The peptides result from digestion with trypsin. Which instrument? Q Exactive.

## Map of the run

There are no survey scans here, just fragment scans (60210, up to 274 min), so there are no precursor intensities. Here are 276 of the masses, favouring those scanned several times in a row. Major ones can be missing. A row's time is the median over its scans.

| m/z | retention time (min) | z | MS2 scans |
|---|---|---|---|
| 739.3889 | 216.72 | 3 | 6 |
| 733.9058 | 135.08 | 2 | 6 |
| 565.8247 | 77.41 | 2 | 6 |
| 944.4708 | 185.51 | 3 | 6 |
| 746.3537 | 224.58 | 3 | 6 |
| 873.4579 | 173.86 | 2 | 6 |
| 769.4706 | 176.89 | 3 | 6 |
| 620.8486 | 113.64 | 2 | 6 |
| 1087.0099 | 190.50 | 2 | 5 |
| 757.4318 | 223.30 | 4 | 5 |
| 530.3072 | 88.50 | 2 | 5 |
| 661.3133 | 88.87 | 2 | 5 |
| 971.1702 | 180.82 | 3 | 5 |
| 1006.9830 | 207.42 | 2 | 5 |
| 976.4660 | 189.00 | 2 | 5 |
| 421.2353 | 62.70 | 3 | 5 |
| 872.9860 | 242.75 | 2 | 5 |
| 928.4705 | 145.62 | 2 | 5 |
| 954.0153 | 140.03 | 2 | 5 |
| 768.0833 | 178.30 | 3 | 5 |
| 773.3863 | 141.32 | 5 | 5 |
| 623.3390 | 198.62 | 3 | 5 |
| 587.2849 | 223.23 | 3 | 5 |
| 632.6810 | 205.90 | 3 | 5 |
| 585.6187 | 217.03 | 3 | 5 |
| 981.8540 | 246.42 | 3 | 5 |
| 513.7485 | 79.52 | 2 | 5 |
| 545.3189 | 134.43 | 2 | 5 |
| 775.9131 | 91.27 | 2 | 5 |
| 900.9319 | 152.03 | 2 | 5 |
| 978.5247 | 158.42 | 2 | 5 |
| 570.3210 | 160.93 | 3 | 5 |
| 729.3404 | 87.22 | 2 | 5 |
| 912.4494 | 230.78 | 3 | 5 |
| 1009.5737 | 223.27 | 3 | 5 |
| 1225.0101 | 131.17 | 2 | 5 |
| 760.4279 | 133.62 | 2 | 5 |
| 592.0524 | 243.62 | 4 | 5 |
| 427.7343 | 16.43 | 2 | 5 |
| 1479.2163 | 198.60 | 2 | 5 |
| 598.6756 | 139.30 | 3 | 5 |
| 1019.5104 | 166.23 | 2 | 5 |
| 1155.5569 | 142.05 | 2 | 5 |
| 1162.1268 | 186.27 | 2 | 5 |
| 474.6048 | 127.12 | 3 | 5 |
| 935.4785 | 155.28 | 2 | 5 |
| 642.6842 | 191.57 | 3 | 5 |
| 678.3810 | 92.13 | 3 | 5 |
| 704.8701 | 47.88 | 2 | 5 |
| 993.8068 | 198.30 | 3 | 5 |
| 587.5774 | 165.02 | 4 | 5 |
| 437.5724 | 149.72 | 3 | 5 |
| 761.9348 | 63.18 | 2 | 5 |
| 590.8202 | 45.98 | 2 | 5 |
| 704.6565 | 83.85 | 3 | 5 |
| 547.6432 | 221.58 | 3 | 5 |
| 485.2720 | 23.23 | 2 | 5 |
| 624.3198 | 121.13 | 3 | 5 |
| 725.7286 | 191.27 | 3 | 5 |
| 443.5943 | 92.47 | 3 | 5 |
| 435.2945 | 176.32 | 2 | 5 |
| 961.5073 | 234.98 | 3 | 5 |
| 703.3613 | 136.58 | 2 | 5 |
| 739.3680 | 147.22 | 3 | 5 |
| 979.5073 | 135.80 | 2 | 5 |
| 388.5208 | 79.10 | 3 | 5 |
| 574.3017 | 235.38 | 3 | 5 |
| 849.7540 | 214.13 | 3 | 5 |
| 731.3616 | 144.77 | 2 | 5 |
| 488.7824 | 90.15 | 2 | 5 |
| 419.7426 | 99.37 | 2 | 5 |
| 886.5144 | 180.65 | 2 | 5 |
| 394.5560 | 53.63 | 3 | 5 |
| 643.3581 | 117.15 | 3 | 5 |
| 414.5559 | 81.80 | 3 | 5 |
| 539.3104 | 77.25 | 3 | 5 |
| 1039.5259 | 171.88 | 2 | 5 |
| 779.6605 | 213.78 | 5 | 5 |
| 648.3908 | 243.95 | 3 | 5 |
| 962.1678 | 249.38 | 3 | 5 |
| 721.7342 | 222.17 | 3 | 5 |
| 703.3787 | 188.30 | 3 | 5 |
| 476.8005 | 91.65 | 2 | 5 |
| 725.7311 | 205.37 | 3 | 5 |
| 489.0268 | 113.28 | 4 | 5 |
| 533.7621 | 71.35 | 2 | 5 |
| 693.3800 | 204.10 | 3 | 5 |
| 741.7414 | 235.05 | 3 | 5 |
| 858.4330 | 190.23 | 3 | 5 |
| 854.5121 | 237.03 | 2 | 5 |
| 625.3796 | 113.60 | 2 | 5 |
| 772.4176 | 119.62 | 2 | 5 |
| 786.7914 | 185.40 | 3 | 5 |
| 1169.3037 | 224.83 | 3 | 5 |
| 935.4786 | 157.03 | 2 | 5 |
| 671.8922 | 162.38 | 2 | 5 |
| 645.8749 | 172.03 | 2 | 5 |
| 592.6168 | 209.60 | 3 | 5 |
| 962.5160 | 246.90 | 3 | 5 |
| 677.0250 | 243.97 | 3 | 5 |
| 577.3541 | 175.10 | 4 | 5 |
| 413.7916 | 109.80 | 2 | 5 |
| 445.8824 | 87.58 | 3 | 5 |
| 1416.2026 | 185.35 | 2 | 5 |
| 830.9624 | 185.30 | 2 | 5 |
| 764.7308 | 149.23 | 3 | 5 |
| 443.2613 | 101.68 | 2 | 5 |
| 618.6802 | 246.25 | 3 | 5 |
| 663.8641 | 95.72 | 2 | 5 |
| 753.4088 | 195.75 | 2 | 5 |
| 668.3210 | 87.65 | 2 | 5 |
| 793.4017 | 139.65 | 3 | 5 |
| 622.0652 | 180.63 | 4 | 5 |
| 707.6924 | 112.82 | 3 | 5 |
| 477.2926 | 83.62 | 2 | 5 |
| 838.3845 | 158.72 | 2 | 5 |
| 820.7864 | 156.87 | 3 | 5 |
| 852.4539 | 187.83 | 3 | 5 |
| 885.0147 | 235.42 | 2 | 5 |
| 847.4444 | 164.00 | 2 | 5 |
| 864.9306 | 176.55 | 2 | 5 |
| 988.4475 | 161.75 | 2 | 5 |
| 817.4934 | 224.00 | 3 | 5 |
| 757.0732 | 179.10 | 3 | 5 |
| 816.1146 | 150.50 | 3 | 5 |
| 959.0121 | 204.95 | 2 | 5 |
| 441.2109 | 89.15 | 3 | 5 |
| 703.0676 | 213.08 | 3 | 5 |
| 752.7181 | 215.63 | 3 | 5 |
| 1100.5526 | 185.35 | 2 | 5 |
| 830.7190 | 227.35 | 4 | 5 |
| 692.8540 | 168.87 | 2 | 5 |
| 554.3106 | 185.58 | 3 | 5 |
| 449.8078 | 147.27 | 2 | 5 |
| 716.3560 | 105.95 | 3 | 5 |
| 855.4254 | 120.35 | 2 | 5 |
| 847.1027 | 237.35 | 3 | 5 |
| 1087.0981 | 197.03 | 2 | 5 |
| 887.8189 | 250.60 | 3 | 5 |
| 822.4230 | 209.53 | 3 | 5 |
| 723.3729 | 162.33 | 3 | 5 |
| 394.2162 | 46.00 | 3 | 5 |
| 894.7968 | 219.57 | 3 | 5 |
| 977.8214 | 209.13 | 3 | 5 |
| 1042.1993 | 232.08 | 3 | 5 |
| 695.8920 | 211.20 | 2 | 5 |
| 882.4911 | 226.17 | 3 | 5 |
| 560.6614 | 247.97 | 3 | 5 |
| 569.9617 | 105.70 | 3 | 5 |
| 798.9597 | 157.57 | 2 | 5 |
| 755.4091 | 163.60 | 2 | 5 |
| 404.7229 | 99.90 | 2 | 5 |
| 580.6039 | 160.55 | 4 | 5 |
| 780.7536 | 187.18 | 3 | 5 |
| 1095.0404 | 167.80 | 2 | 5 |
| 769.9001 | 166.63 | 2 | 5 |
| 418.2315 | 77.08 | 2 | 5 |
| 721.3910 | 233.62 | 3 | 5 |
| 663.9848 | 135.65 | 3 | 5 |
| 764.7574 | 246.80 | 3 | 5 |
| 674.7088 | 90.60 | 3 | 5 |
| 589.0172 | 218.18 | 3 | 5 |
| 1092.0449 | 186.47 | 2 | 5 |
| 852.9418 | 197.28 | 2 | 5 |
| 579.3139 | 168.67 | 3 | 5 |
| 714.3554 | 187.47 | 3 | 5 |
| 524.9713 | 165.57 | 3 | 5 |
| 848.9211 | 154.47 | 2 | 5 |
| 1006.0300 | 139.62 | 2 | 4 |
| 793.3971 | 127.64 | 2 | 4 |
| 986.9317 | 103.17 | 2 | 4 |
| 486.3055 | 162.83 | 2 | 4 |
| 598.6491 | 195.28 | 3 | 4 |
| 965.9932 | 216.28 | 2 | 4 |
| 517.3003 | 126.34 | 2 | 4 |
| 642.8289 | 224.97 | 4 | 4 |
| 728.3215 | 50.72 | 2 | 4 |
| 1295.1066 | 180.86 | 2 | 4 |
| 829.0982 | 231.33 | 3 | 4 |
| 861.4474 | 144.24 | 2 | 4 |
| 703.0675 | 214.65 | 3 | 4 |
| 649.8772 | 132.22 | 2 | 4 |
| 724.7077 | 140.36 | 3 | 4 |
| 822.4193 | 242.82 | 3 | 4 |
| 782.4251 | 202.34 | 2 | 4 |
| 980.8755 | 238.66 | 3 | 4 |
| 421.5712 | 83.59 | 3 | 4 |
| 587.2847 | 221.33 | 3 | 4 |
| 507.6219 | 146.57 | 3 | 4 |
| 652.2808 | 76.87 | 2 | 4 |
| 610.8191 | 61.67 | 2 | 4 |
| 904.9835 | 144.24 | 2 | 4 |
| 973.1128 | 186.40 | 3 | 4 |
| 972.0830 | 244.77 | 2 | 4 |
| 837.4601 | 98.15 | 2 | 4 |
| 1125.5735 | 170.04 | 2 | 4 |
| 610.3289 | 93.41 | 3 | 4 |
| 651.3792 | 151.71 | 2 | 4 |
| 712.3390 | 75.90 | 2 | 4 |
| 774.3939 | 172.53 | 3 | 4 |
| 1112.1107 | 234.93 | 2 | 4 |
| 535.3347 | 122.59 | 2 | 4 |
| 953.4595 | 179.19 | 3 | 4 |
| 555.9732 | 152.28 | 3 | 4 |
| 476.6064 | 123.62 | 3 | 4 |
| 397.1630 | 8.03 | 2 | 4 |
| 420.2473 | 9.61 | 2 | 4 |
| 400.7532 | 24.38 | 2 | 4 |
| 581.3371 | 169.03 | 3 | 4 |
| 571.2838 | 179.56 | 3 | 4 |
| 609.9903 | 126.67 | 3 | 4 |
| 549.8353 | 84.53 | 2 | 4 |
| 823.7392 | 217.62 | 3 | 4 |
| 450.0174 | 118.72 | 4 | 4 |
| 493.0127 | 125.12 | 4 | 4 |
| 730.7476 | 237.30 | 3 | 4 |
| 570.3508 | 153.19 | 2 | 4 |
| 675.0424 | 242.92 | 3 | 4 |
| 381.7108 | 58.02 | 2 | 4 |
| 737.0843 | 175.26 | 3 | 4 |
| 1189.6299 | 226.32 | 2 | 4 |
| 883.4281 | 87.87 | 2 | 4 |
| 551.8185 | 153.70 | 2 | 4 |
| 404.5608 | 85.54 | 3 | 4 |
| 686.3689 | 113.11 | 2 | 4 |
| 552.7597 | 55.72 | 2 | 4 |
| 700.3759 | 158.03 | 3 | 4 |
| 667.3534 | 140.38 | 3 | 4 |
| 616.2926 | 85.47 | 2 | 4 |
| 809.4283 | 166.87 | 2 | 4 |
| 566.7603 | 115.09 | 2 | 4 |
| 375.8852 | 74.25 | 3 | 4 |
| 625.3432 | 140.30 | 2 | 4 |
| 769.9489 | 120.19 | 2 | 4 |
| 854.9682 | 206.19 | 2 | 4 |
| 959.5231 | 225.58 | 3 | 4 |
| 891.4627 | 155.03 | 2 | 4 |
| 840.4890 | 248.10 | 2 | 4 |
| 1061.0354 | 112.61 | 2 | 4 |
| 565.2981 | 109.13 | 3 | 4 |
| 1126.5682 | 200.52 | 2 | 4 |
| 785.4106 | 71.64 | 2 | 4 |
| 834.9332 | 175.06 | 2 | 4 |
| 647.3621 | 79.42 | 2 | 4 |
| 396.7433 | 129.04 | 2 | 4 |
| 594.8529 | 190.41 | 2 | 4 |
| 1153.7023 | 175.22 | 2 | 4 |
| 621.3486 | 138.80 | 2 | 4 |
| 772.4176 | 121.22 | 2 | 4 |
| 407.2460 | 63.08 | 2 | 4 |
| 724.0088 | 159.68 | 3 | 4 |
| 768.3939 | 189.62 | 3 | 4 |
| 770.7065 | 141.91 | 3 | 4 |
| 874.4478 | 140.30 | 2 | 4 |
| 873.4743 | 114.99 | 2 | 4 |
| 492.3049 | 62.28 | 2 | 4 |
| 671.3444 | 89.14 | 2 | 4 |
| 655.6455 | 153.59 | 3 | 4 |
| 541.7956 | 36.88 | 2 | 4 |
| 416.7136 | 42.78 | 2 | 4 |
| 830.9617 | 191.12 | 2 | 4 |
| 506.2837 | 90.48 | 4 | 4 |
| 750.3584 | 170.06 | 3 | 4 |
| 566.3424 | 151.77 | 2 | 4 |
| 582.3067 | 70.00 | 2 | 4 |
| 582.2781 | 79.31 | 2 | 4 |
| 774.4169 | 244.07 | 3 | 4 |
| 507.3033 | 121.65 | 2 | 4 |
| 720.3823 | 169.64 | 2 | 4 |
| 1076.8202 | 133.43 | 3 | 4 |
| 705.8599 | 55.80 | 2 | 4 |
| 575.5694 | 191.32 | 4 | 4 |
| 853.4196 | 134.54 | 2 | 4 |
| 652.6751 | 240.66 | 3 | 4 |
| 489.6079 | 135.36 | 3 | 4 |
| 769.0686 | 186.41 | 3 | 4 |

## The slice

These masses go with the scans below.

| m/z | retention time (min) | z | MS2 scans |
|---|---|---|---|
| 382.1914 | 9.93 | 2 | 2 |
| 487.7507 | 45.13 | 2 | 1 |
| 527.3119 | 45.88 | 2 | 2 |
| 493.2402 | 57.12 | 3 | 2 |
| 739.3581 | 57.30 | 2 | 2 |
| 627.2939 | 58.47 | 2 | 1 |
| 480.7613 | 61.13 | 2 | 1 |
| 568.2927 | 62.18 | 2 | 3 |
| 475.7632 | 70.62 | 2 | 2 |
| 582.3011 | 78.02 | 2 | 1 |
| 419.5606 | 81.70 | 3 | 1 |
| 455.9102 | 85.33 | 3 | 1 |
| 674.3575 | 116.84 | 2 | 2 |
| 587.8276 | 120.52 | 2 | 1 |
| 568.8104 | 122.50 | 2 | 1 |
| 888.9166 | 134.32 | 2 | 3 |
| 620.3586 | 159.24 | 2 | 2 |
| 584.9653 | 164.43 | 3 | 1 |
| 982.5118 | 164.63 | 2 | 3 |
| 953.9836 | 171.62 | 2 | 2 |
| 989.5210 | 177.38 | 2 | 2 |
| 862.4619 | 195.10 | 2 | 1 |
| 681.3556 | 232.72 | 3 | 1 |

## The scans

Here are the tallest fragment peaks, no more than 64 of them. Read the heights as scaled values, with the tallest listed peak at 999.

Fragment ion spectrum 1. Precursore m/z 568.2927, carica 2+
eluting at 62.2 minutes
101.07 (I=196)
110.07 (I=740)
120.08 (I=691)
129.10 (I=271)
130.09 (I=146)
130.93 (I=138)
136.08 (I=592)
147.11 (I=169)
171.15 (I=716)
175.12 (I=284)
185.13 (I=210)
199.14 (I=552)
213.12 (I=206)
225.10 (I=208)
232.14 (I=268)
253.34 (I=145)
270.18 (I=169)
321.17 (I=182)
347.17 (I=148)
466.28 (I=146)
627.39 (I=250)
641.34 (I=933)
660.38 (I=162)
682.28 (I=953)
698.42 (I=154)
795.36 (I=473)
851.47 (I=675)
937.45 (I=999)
What each peak is: none
Candidate sequences: none found

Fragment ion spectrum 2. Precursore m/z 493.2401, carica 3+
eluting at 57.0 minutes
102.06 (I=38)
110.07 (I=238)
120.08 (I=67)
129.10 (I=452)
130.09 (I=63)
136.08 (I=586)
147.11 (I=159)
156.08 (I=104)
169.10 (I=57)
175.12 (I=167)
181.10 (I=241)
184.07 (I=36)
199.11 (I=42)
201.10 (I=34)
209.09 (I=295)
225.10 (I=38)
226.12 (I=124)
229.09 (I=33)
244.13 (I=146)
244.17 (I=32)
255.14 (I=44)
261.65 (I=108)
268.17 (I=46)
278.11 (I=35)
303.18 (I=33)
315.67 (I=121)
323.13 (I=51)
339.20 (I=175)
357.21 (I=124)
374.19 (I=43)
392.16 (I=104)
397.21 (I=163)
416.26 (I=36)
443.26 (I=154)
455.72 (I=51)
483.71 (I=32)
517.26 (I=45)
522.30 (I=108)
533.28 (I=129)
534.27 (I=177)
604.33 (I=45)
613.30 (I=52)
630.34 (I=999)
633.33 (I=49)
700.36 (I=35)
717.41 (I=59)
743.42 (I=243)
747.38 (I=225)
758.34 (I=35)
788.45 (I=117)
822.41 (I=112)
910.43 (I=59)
What each peak is: 102.06 = a1+ | 110.07 = H immonium | 129.10 = y1-H2O+ | 130.09 = y1-NH3+ | 136.08 = Y immonium | 147.11 = y1+ | 199.11 = y3++ | 209.09 = b2-H2O+ | 323.13 = b3-H2O+ | 374.19 = y6++ | 397.21 = y3+ | 455.72 = y7++ | 534.27 = y4+ | 633.33 = y5+ | 747.38 = y6+ | 910.43 = y7+
Candidate sequences:
  EPNNLYNVHSYK 99%

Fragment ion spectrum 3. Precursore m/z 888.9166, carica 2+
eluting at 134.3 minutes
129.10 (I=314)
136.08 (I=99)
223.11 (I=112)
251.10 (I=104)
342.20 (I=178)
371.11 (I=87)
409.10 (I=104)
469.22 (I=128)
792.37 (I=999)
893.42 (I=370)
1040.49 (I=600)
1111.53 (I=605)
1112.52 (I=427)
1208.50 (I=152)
What each peak is: 136.08 = Y immonium | 223.11 = a2+ | 251.10 = b2+ | 469.22 = y3+ | 792.37 = y6+ | 893.42 = y7+ | 1040.49 = y8+ | 1111.53 = y9+
Candidate sequences:
  SYSTNLAFTPPEYMR 90%

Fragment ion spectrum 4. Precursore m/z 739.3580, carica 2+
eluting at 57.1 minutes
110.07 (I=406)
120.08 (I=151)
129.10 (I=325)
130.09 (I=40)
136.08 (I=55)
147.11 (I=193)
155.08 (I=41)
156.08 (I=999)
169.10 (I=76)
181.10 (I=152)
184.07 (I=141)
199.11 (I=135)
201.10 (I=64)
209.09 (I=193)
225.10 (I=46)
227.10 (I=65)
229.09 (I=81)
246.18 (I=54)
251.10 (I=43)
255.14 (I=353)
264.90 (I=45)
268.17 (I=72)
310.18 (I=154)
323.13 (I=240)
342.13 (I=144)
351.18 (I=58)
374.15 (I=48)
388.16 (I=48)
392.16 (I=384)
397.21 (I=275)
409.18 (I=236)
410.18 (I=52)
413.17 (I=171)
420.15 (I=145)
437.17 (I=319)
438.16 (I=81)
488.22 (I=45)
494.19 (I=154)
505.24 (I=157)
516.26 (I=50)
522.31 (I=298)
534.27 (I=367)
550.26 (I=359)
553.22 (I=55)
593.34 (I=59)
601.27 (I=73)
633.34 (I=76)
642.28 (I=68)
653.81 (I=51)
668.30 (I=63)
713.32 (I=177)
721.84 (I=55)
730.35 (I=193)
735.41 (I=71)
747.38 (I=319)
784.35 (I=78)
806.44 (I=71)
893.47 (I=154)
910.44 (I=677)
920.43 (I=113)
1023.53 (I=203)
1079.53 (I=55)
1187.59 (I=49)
The same neutral mass as scan 2, at another charge and at about the same time. Recurring here: scan 2's y1+, y3+, y4+, y5+, y6+ and y7+.
What each peak is: 110.07 = H immonium | 129.10 = y1-H2O+ | 130.09 = y1-NH3+ | 136.08 = Y immonium | 147.11 = y1+ | 199.11 = a2+ | 201.10 = internal NN-CO | 209.09 = b2-H2O+ | 225.10 = internal HS | 227.10 = b2+ | 229.09 = internal NN | 251.10 = internal SY | 310.18 = y2+ | 323.13 = b3-H2O+ | 351.18 = internal NVH | 388.16 = internal HSY | 397.21 = y3+ | 437.17 = b4-H2O+ | 438.16 = b4-NH3+ | 505.24 = internal NNLY | 516.26 = y4-H2O+ | 534.27 = y4+ | 550.26 = b5-H2O+ | 633.34 = y5+ | 713.32 = b6-H2O+ | 730.35 = prec-H2O++ | 747.38 = y6+ | 910.44 = y7+ | 1023.53 = y8+
Candidate sequences:
  EPNNLYNVHSYK 99%

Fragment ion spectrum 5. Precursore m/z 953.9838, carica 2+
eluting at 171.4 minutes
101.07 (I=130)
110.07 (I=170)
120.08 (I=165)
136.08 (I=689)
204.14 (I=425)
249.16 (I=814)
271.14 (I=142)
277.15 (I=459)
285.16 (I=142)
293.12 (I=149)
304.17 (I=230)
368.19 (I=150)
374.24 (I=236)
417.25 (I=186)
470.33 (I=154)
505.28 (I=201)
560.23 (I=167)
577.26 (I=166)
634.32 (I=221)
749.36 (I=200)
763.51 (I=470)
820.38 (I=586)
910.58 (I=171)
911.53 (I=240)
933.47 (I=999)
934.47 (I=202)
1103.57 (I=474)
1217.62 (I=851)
What each peak is: 136.08 = Y immonium | 204.14 = y2+ | 249.16 = a2+ | 277.15 = b2+ | 285.16 = internal NGI | 293.12 = internal YE | 374.24 = y4+ | 505.28 = y5+ | 560.23 = b5-NH3+ | 577.26 = b5+ | 634.32 = y6+ | 749.36 = y7+ | 820.38 = y8+ | 933.47 = y9+ | 1103.57 = y11+ | 1217.62 = y12+
Candidate sequences:
  LYENGINGILADEMGLGK 99%

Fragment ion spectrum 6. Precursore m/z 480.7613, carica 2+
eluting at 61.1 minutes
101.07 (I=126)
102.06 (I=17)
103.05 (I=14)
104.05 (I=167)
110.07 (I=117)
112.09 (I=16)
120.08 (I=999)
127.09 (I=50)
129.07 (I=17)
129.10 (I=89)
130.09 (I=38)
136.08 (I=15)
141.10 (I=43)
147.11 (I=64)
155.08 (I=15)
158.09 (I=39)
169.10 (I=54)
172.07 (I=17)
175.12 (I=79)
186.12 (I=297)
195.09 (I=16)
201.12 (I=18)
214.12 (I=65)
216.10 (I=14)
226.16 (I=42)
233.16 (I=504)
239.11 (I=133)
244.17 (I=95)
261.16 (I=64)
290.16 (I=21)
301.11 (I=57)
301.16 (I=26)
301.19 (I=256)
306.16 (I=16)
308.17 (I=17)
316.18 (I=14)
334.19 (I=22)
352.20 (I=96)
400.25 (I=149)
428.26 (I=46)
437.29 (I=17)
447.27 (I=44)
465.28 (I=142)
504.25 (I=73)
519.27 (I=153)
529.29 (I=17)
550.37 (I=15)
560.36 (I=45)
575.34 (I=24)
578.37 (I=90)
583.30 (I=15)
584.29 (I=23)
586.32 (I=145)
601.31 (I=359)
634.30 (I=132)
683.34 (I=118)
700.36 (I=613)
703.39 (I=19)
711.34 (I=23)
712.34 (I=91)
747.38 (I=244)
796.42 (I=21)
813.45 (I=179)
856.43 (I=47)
What each peak is: 102.06 = E immonium | 120.08 = F immonium | 127.09 = internal GP-CO | 129.10 = y1-H2O+ | 130.09 = y1-NH3+ | 147.11 = y1+ | 155.08 = internal GP | 172.07 = internal NG | 226.16 = y2-H2O+ | 233.16 = a2+ | 244.17 = y2+ | 261.16 = b2+ | 301.11 = internal NGE | 301.19 = y3+ | 400.25 = y4+ | 529.29 = y5+ | 586.32 = y6+ | 683.34 = y7-NH3+ | 700.36 = y7+ | 796.42 = y8-NH3+ | 813.45 = y8+
Candidate sequences:
  FLNGEVGPK 99%
Likely interfering peptide: HTIILMQPSQNR, charge 3, m/z 479.93; its peaks: 175.12 = y1+ | 239.11 = b2+ | 352.20 = b3+ | 465.28 = b4+ | 504.25 = y4+ | 578.37 = b5+ | 601.31 = y5+

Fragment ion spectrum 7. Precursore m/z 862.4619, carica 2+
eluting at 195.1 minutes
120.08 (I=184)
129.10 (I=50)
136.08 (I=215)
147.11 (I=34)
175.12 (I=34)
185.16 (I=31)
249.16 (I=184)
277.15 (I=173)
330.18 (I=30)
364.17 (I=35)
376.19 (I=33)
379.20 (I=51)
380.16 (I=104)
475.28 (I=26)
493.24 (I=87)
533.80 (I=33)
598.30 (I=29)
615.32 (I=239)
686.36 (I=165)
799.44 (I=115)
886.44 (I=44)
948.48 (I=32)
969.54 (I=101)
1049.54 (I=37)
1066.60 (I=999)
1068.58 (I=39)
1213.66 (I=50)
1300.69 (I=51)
What each peak is: 120.08 = F immonium | 136.08 = Y immonium | 175.12 = y1+ | 249.16 = a2+ | 277.15 = b2+ | 376.19 = y4+ | 493.24 = b4-H2O+ | 533.80 = y12++ | 598.30 = y7-NH3+ | 615.32 = y7+ | 686.36 = y8+ | 799.44 = y9+ | 969.54 = y11+ | 1066.60 = y12+ | 1213.66 = y13+ | 1300.69 = y14+
Candidate sequences:
  YLFSFPGLLAPAASGGR 99%

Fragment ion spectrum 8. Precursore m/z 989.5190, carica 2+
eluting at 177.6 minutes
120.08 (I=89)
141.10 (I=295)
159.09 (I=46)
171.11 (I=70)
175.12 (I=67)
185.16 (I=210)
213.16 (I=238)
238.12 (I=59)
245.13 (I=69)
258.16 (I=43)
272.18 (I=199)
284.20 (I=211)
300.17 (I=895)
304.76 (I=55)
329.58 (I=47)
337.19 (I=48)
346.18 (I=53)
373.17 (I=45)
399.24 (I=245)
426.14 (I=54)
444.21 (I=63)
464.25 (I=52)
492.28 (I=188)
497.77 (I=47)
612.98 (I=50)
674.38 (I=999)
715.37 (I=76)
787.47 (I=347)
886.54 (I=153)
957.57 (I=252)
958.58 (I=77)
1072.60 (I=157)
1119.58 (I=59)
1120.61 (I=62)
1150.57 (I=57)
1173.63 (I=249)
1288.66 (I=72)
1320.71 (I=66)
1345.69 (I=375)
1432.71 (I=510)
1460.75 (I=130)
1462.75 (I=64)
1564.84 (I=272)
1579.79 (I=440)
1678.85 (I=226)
What each peak is: none
Candidate sequences: not identified

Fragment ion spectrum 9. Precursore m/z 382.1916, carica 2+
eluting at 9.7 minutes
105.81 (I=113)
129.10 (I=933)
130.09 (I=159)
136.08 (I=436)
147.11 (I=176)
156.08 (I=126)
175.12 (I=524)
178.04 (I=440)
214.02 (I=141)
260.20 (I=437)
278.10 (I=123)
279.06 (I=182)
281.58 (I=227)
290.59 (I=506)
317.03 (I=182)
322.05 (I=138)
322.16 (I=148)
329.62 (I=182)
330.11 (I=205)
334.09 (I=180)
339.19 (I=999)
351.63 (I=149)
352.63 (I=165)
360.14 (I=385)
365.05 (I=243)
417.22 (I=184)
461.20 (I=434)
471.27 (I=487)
What each peak is: none
Candidate sequences: not identified

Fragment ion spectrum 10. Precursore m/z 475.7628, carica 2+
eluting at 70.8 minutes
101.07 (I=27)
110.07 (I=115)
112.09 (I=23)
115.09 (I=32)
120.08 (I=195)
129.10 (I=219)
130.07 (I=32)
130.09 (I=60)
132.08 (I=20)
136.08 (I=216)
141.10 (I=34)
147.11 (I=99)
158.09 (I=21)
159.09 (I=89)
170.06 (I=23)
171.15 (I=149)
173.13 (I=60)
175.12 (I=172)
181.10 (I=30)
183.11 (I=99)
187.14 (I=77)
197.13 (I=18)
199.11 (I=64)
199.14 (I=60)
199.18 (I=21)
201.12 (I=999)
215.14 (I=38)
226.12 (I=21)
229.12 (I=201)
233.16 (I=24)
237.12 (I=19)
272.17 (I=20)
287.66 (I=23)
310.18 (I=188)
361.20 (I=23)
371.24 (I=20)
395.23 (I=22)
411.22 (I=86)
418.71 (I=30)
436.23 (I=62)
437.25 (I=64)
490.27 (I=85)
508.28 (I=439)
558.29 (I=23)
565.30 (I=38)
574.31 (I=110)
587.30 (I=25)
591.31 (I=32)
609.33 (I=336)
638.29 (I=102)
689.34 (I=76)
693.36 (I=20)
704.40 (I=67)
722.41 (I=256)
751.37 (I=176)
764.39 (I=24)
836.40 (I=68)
What each peak is: 129.10 = y1-H2O+ | 130.09 = y1-NH3+ | 136.08 = Y immonium | 147.11 = y1+ | 181.10 = internal TP-H2O | 187.14 = internal IT-CO | 197.13 = internal IT-H2O | 199.11 = internal TP | 201.12 = a2+ | 215.14 = internal IT | 229.12 = b2+ | 310.18 = y2+ | 411.22 = y3+ | 490.27 = y4-H2O+ | 508.28 = y4+ | 591.31 = y5-H2O+ | 609.33 = y5+ | 704.40 = y6-H2O+ | 722.41 = y6+
Candidate sequences:
  DLITPTYK 95%
  DLLTPTYK 5%
Mass alone cannot separate the I and L versions.

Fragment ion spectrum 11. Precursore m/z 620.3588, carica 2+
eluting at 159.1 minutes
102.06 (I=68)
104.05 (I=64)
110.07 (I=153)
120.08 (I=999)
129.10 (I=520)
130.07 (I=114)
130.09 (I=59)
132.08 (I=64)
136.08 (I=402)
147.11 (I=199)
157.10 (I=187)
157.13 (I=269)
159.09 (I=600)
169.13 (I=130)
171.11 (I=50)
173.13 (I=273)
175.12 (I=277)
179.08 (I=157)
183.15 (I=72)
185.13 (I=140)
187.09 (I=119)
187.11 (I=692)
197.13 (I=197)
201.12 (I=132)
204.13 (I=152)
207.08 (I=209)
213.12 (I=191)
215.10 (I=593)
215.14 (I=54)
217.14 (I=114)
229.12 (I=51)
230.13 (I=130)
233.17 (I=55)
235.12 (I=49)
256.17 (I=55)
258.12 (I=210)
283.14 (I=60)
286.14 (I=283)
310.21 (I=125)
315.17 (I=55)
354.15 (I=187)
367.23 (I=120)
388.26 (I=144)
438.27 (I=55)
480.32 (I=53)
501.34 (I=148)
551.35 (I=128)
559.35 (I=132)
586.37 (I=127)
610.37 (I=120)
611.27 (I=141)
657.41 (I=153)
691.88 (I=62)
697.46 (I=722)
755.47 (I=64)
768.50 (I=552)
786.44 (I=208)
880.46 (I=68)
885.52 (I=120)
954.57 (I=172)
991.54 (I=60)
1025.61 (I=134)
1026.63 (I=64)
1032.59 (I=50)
What each peak is: 129.10 = y1-H2O+ | 130.09 = y1-NH3+ | 147.11 = y1+ | 159.09 = W immonium | 187.11 = a2+ | 201.12 = y2-NH3+ | 215.10 = b2+ | 286.14 = b3+ | 310.21 = internal PVL | 367.23 = internal PVLG | 388.26 = y4+ | 480.32 = internal PVLGL | 501.34 = y5+ | 551.35 = internal PVLGLA | 697.46 = y7+ | 768.50 = y8+ | 954.57 = y9+ | 1025.61 = y10+
Candidate sequences:
  DVAWAPVLGLAK 99%

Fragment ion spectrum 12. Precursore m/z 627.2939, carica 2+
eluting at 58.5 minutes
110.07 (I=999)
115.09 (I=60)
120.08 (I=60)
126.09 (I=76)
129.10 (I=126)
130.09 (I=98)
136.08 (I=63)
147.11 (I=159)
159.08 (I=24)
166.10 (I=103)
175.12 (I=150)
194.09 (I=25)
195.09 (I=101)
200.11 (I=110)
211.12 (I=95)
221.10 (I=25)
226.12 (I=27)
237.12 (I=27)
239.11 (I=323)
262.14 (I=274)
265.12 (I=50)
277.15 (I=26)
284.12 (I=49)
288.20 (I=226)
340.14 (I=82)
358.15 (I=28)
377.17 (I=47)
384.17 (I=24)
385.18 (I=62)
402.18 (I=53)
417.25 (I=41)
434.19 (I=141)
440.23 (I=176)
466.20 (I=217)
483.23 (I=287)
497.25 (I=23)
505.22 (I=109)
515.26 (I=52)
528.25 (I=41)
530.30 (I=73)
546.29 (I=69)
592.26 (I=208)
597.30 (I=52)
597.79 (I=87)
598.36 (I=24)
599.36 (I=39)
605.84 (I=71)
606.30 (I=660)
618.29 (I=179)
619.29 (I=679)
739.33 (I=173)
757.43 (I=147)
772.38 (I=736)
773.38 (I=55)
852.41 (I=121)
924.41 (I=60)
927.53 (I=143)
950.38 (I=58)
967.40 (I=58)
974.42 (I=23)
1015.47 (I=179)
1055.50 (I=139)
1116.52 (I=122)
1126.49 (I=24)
What each peak is: 110.07 = H immonium | 120.08 = F immonium | 129.10 = y1-H2O+ | 130.09 = y1-NH3+ | 136.08 = Y immonium | 147.11 = y1+ | 159.08 = internal SA | 211.12 = a2+ | 221.10 = b2-H2O+ | 237.12 = internal TY-CO | 239.11 = b2+ | 262.14 = y2+ | 265.12 = internal TY | 277.15 = internal YL | 377.17 = y3+ | 384.17 = b3-H2O+ | 402.18 = b3+ | 434.19 = y4+ | 497.25 = b4-H2O+ | 505.22 = y5+ | 515.26 = b4+ | 592.26 = y6+ | 618.29 = prec-H2O++ | 739.33 = y7+ | 852.41 = y8+ | 1015.47 = y9+ | 1116.52 = y10+
Candidate sequences:
  HTYLFSAGDDK 99%

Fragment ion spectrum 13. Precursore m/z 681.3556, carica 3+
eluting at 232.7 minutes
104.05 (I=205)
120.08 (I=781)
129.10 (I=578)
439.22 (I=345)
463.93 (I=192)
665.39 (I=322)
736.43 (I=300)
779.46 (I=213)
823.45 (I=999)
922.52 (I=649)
What each peak is: 104.05 = M immonium | 120.08 = F immonium | 129.10 = y1-H2O+ | 439.22 = y3+ | 665.39 = y5+ | 736.43 = y6+ | 823.45 = y7+ | 922.52 = y8+
Candidate sequences:
  DMKPETFASLVSAILYEK 90%

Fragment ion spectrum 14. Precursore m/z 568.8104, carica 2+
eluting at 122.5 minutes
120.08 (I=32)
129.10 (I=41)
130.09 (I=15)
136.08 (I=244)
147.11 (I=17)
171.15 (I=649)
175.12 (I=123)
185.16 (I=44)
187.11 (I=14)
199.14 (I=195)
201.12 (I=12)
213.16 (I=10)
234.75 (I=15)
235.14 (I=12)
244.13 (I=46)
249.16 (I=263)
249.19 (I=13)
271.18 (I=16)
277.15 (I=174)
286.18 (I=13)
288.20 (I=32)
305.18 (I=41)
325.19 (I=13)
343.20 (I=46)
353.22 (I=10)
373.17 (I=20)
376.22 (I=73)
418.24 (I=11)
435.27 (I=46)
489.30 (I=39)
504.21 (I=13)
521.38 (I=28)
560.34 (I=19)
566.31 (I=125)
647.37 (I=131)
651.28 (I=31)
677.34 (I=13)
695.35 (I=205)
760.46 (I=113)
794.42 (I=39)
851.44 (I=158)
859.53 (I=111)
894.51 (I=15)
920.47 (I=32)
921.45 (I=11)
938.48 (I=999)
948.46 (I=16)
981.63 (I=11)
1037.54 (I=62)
What each peak is: 120.08 = F immonium | 171.15 = a2+ | 175.12 = y1+ | 187.11 = internal VS | 199.14 = b2+ | 244.13 = internal VSG | 271.18 = y2-NH3+ | 286.18 = b3+ | 288.20 = y2+ | 325.19 = b4-H2O+ | 343.20 = b4+ | 373.17 = internal SGVE | 418.24 = y3-NH3+ | 435.27 = y3+ | 566.31 = y4+ | 677.34 = y5-H2O+ | 695.35 = y5+ | 794.42 = y6+ | 851.44 = y7+ | 920.47 = y8-H2O+ | 921.45 = y8-NH3+ | 938.48 = y8+ | 1037.54 = y9+
Candidate sequences:
  VVSGVEMFLR 99%

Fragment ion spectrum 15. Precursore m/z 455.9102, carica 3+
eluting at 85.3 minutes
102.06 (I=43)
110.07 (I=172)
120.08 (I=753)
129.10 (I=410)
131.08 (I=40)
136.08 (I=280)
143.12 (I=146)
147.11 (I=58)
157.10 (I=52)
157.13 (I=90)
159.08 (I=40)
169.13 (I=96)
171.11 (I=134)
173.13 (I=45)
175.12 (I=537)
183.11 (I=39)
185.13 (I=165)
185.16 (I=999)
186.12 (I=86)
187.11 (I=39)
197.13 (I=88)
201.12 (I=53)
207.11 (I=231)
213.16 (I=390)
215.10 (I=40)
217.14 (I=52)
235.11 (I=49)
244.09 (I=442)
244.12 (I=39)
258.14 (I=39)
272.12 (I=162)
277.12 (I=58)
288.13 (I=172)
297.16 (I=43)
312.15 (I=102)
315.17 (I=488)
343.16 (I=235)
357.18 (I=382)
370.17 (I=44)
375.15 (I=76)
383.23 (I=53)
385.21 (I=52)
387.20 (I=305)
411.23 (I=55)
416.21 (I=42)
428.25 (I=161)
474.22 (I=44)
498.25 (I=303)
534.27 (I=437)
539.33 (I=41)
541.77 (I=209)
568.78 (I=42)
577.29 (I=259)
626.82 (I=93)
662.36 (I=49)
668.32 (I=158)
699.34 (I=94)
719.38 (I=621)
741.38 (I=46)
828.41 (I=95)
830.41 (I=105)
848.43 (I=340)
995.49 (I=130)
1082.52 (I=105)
What each peak is: 102.06 = E immonium | 120.08 = F immonium | 131.08 = internal AS-CO | 143.12 = internal VA-CO | 159.08 = internal AS | 171.11 = internal VA | 175.12 = y1+ | 185.16 = a2+ | 186.12 = internal GK | 207.11 = internal SF-CO | 213.16 = b2+ | 235.11 = internal SF | 258.14 = internal VAS | 277.12 = internal FE | 297.16 = internal EGK-H2O | 315.17 = internal EGK | 370.17 = y3-NH3+ | 387.20 = y3+ | 498.25 = y8++ | 534.27 = y4+ | 541.77 = y9++ | 568.78 = y10-NH3++ | 577.29 = y10++ | 626.82 = y11++ | 662.36 = y5+ | 719.38 = y6+ | 830.41 = y7-H2O+ | 848.43 = y7+ | 995.49 = y8+ | 1082.52 = y9+
Candidate sequences:
  IVASFEGKFPDR 99%

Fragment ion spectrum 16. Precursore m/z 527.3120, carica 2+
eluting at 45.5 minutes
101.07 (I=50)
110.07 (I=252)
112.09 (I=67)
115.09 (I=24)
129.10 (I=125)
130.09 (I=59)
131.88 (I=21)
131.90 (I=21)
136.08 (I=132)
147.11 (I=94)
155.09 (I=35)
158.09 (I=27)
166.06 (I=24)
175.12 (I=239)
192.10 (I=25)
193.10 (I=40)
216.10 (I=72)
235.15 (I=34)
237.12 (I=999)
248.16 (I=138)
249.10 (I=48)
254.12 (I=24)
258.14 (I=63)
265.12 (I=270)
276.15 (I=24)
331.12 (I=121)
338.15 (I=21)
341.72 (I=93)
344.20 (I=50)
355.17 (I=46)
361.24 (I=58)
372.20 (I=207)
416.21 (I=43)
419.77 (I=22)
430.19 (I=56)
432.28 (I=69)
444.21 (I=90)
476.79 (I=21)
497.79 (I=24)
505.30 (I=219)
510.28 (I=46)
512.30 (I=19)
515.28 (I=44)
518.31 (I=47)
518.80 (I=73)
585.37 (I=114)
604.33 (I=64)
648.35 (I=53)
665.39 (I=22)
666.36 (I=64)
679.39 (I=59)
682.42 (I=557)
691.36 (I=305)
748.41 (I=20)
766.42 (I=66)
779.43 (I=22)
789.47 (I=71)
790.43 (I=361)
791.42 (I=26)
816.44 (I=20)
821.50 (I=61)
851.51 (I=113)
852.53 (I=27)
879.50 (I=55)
What each peak is: 112.09 = R-NH3 immonium | 158.09 = y1-NH3+ | 175.12 = y1+ | 216.10 = b2+ | 341.72 = y6++ | 344.20 = a3+ | 355.17 = b3-NH3+ | 372.20 = b3+ | 419.77 = y7++ | 476.79 = y8++ | 518.31 = prec-H2O++ | 518.80 = prec-NH3++ | 585.37 = y5+ | 665.39 = y6-NH3+ | 679.39 = b6+ | 682.42 = y6+ | 748.41 = b7-H2O+ | 766.42 = b7+ | 821.50 = y7-NH3+ | 851.51 = a8+ | 879.50 = b8+
Candidate sequences:
  TNRPPLSLR 99%

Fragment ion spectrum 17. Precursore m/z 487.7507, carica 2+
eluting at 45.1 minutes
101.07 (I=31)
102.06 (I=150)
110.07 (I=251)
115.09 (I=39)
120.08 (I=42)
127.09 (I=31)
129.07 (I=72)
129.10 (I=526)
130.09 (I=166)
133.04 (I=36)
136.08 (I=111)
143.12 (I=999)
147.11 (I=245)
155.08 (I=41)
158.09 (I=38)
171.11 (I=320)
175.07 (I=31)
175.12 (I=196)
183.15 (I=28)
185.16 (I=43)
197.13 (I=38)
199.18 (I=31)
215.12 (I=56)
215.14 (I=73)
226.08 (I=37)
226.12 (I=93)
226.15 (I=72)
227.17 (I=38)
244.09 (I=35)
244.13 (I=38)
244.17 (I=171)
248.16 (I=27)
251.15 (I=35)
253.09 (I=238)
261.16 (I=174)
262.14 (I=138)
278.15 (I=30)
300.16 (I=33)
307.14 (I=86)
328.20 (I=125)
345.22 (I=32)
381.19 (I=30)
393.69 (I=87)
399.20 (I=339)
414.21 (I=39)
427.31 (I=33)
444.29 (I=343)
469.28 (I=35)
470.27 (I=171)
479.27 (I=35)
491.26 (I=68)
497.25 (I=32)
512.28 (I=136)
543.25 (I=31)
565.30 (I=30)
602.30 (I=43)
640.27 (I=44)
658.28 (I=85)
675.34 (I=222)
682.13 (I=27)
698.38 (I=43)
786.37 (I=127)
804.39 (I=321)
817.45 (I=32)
What each peak is: 102.06 = E immonium | 110.07 = H immonium | 129.10 = y1-H2O+ | 130.09 = y1-NH3+ | 136.08 = Y immonium | 143.12 = a2+ | 147.11 = y1+ | 171.11 = b2+ | 244.13 = y2-H2O+ | 251.15 = internal LH | 253.09 = internal HD | 262.14 = y2+ | 300.16 = b3+ | 381.19 = y3-H2O+ | 393.69 = y6-H2O++ | 399.20 = y3+ | 414.21 = internal YLH | 512.28 = y4+ | 543.25 = internal EYLH | 675.34 = y5+ | 786.37 = y6-H2O+ | 804.39 = y6+
Candidate sequences:
  GLEYLHDK 99%

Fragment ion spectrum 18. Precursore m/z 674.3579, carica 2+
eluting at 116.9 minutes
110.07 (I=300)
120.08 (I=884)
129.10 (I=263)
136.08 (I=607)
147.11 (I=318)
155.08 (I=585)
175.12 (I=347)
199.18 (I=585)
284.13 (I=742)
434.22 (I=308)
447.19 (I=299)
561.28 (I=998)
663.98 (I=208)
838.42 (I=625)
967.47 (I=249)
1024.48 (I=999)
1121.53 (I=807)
What each peak is: 136.08 = Y immonium | 155.08 = internal PG | 175.12 = y1+ | 199.18 = a2+ | 284.13 = internal PGE | 434.22 = y4+ | 447.19 = internal PGEY | 561.28 = y10++ | 838.42 = y7+ | 967.47 = y8+ | 1024.48 = y9+ | 1121.53 = y10+
Candidate sequences:
  LLPGEYIQMAGR 98%

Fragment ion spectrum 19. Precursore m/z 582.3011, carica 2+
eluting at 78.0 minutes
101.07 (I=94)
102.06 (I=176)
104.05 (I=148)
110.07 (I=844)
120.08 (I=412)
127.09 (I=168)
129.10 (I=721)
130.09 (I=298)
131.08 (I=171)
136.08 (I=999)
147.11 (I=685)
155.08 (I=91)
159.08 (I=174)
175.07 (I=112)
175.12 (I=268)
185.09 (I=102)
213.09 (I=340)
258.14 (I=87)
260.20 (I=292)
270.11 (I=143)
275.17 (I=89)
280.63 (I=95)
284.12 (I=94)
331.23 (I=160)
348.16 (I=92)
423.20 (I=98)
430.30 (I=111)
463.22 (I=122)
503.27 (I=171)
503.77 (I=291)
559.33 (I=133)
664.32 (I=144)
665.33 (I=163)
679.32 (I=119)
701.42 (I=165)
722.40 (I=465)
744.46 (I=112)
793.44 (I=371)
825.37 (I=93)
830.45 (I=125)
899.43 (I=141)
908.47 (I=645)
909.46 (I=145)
What each peak is: 102.06 = E immonium | 127.09 = internal GP-CO | 129.10 = y1-H2O+ | 130.09 = y1-NH3+ | 131.08 = a2+ | 136.08 = Y immonium | 147.11 = y1+ | 155.08 = internal GP | 159.08 = b2+ | 185.09 = internal PD-CO | 213.09 = internal PD | 260.20 = y2+ | 270.11 = internal GPD | 284.12 = internal PDA | 331.23 = y3+ | 430.30 = y4+ | 503.27 = y9++ | 559.33 = y5+ | 722.40 = y6+ | 793.44 = y7+ | 908.47 = y8+
Candidate sequences:
  TGPDAYEVALK 99%

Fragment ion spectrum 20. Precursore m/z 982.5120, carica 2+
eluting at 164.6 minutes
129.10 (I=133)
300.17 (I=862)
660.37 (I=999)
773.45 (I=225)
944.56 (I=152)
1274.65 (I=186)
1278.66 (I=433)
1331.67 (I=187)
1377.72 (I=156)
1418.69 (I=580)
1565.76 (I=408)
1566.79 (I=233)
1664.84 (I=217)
What each peak is: 300.17 = b2+ | 660.37 = y6+ | 773.45 = y7+ | 1274.65 = y12+ | 1331.67 = y13+ | 1418.69 = y14+ | 1565.76 = y15+ | 1664.84 = y16+
Candidate sequences:
  IWVFSGDTDAVLPVTSTR 90%

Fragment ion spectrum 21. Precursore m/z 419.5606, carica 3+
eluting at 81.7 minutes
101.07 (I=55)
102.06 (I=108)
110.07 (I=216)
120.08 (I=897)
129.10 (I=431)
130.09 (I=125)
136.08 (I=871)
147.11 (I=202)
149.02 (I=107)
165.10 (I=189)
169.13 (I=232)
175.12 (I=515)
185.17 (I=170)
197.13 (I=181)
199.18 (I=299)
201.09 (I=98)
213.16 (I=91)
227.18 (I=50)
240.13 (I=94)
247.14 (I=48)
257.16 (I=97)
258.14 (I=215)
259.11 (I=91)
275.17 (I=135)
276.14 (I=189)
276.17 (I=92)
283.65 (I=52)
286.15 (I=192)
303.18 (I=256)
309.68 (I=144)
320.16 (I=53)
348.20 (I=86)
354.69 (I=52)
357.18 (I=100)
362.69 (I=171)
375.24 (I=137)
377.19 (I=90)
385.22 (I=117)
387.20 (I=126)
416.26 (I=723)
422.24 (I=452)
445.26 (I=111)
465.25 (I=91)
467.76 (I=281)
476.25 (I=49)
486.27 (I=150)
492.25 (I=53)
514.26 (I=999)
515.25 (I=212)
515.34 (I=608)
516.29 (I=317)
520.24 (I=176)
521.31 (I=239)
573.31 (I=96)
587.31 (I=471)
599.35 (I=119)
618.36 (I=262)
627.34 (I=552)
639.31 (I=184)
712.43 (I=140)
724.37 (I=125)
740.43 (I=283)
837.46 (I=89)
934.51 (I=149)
What each peak is: 101.07 = Q immonium | 102.06 = E immonium | 120.08 = F immonium | 129.10 = y1-H2O+ | 130.09 = y1-NH3+ | 136.08 = Y immonium | 147.11 = y1+ | 165.10 = b3-H2O++ | 257.16 = y2-H2O+ | 258.14 = y2-NH3+ | 275.17 = y2+ | 276.17 = b2+ | 309.68 = y5++ | 320.16 = b5++ | 422.24 = y3+ | 476.25 = b4+ | 492.25 = internal KAEY | 521.31 = y4+ | 618.36 = y5+ | 639.31 = b5+
Candidate sequences:
  FKAEYPVFQK 99%

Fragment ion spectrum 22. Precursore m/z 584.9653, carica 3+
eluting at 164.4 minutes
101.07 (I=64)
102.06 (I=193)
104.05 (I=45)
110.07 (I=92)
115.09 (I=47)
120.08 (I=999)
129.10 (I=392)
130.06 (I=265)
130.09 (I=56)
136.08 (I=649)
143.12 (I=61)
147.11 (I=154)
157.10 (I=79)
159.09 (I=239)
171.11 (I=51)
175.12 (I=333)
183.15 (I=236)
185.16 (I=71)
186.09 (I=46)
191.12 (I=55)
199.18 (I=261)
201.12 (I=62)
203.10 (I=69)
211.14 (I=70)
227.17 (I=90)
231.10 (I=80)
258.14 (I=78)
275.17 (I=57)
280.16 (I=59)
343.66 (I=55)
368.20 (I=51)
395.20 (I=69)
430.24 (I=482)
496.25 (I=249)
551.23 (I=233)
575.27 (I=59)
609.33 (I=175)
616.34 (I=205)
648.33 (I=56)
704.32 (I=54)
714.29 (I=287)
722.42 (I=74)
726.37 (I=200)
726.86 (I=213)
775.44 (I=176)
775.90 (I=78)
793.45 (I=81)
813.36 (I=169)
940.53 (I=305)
What each peak is: 101.07 = Q immonium | 110.07 = H immonium | 120.08 = F immonium | 136.08 = Y immonium | 175.12 = y1+ | 186.09 = internal GQ | 199.18 = internal LL-CO | 227.17 = internal LL | 395.20 = y3+ | 496.25 = y4+ | 551.23 = b5+ | 609.33 = y5+ | 714.29 = b6+ | 722.42 = y6+ | 775.44 = y7-H2O+ | 793.45 = y7+ | 813.36 = b7+ | 940.53 = y8+
Candidate sequences:
  HNGQNYVFALLTGYR 99%

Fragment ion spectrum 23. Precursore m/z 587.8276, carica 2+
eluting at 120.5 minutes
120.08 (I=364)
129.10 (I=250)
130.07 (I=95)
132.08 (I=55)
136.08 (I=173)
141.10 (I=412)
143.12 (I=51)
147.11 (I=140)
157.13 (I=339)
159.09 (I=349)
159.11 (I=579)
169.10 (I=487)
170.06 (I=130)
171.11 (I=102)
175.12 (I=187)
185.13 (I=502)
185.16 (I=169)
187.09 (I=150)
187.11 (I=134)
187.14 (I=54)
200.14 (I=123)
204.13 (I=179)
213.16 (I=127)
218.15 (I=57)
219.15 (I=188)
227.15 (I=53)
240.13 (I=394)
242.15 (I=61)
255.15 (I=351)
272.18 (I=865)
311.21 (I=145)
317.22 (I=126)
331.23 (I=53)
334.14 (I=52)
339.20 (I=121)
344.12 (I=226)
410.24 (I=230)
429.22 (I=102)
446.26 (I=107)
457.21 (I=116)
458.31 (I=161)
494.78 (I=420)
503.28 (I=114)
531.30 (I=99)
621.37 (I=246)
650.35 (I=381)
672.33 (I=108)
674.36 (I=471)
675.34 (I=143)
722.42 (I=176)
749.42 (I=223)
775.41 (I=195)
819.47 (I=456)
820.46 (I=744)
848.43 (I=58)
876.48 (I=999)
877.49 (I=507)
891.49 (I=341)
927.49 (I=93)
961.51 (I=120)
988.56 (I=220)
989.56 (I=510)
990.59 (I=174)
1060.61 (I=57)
What each peak is: 120.08 = F immonium | 129.10 = y1-H2O+ | 147.11 = y1+ | 159.11 = a2+ | 169.10 = b2-H2O+ | 187.11 = b2+ | 204.13 = y2+ | 240.13 = internal PAA | 242.15 = internal AAV | 317.22 = y3+ | 334.14 = internal FGE | 339.20 = internal VPAA | 446.26 = y4+ | 494.78 = y10++ | 503.28 = y5+ | 650.35 = y6+ | 749.42 = y7+ | 820.46 = y8+ | 891.49 = y9+ | 988.56 = y10+
Candidate sequences:
  SVPAAVFGELGK 99%

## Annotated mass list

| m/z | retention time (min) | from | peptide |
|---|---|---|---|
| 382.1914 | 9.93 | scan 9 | unknown |
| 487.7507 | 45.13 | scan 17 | GLEYLHDK |
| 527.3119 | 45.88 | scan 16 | TNRPPLSLR |
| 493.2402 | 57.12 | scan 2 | EPNNLYNVHSYK |
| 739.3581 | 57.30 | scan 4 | EPNNLYNVHSYK |
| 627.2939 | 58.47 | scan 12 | HTYLFSAGDDK |
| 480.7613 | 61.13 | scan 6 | FLNGEVGPK |
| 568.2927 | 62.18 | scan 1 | unknown |
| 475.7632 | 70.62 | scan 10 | DLITPTYK |
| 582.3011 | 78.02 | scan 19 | TGPDAYEVALK |
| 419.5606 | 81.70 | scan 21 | FKAEYPVFQK |
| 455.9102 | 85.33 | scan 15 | IVASFEGKFPDR |
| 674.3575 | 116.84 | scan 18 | LLPGEYIQMAGR |
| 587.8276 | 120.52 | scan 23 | SVPAAVFGELGK |
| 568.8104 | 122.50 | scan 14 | VVSGVEMFLR |
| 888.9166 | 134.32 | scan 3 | SYSTNLAFTPPEYMR |
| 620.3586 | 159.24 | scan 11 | DVAWAPVLGLAK |
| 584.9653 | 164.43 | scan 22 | HNGQNYVFALLTGYR |
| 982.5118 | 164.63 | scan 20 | IWVFSGDTDAVLPVTSTR |
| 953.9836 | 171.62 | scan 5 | LYENGINGILADEMGLGK |
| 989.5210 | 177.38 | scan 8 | unknown |
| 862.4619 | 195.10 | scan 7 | YLFSFPGLLAPAASGGR |
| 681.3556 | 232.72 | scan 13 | DMKPETFASLVSAILYEK |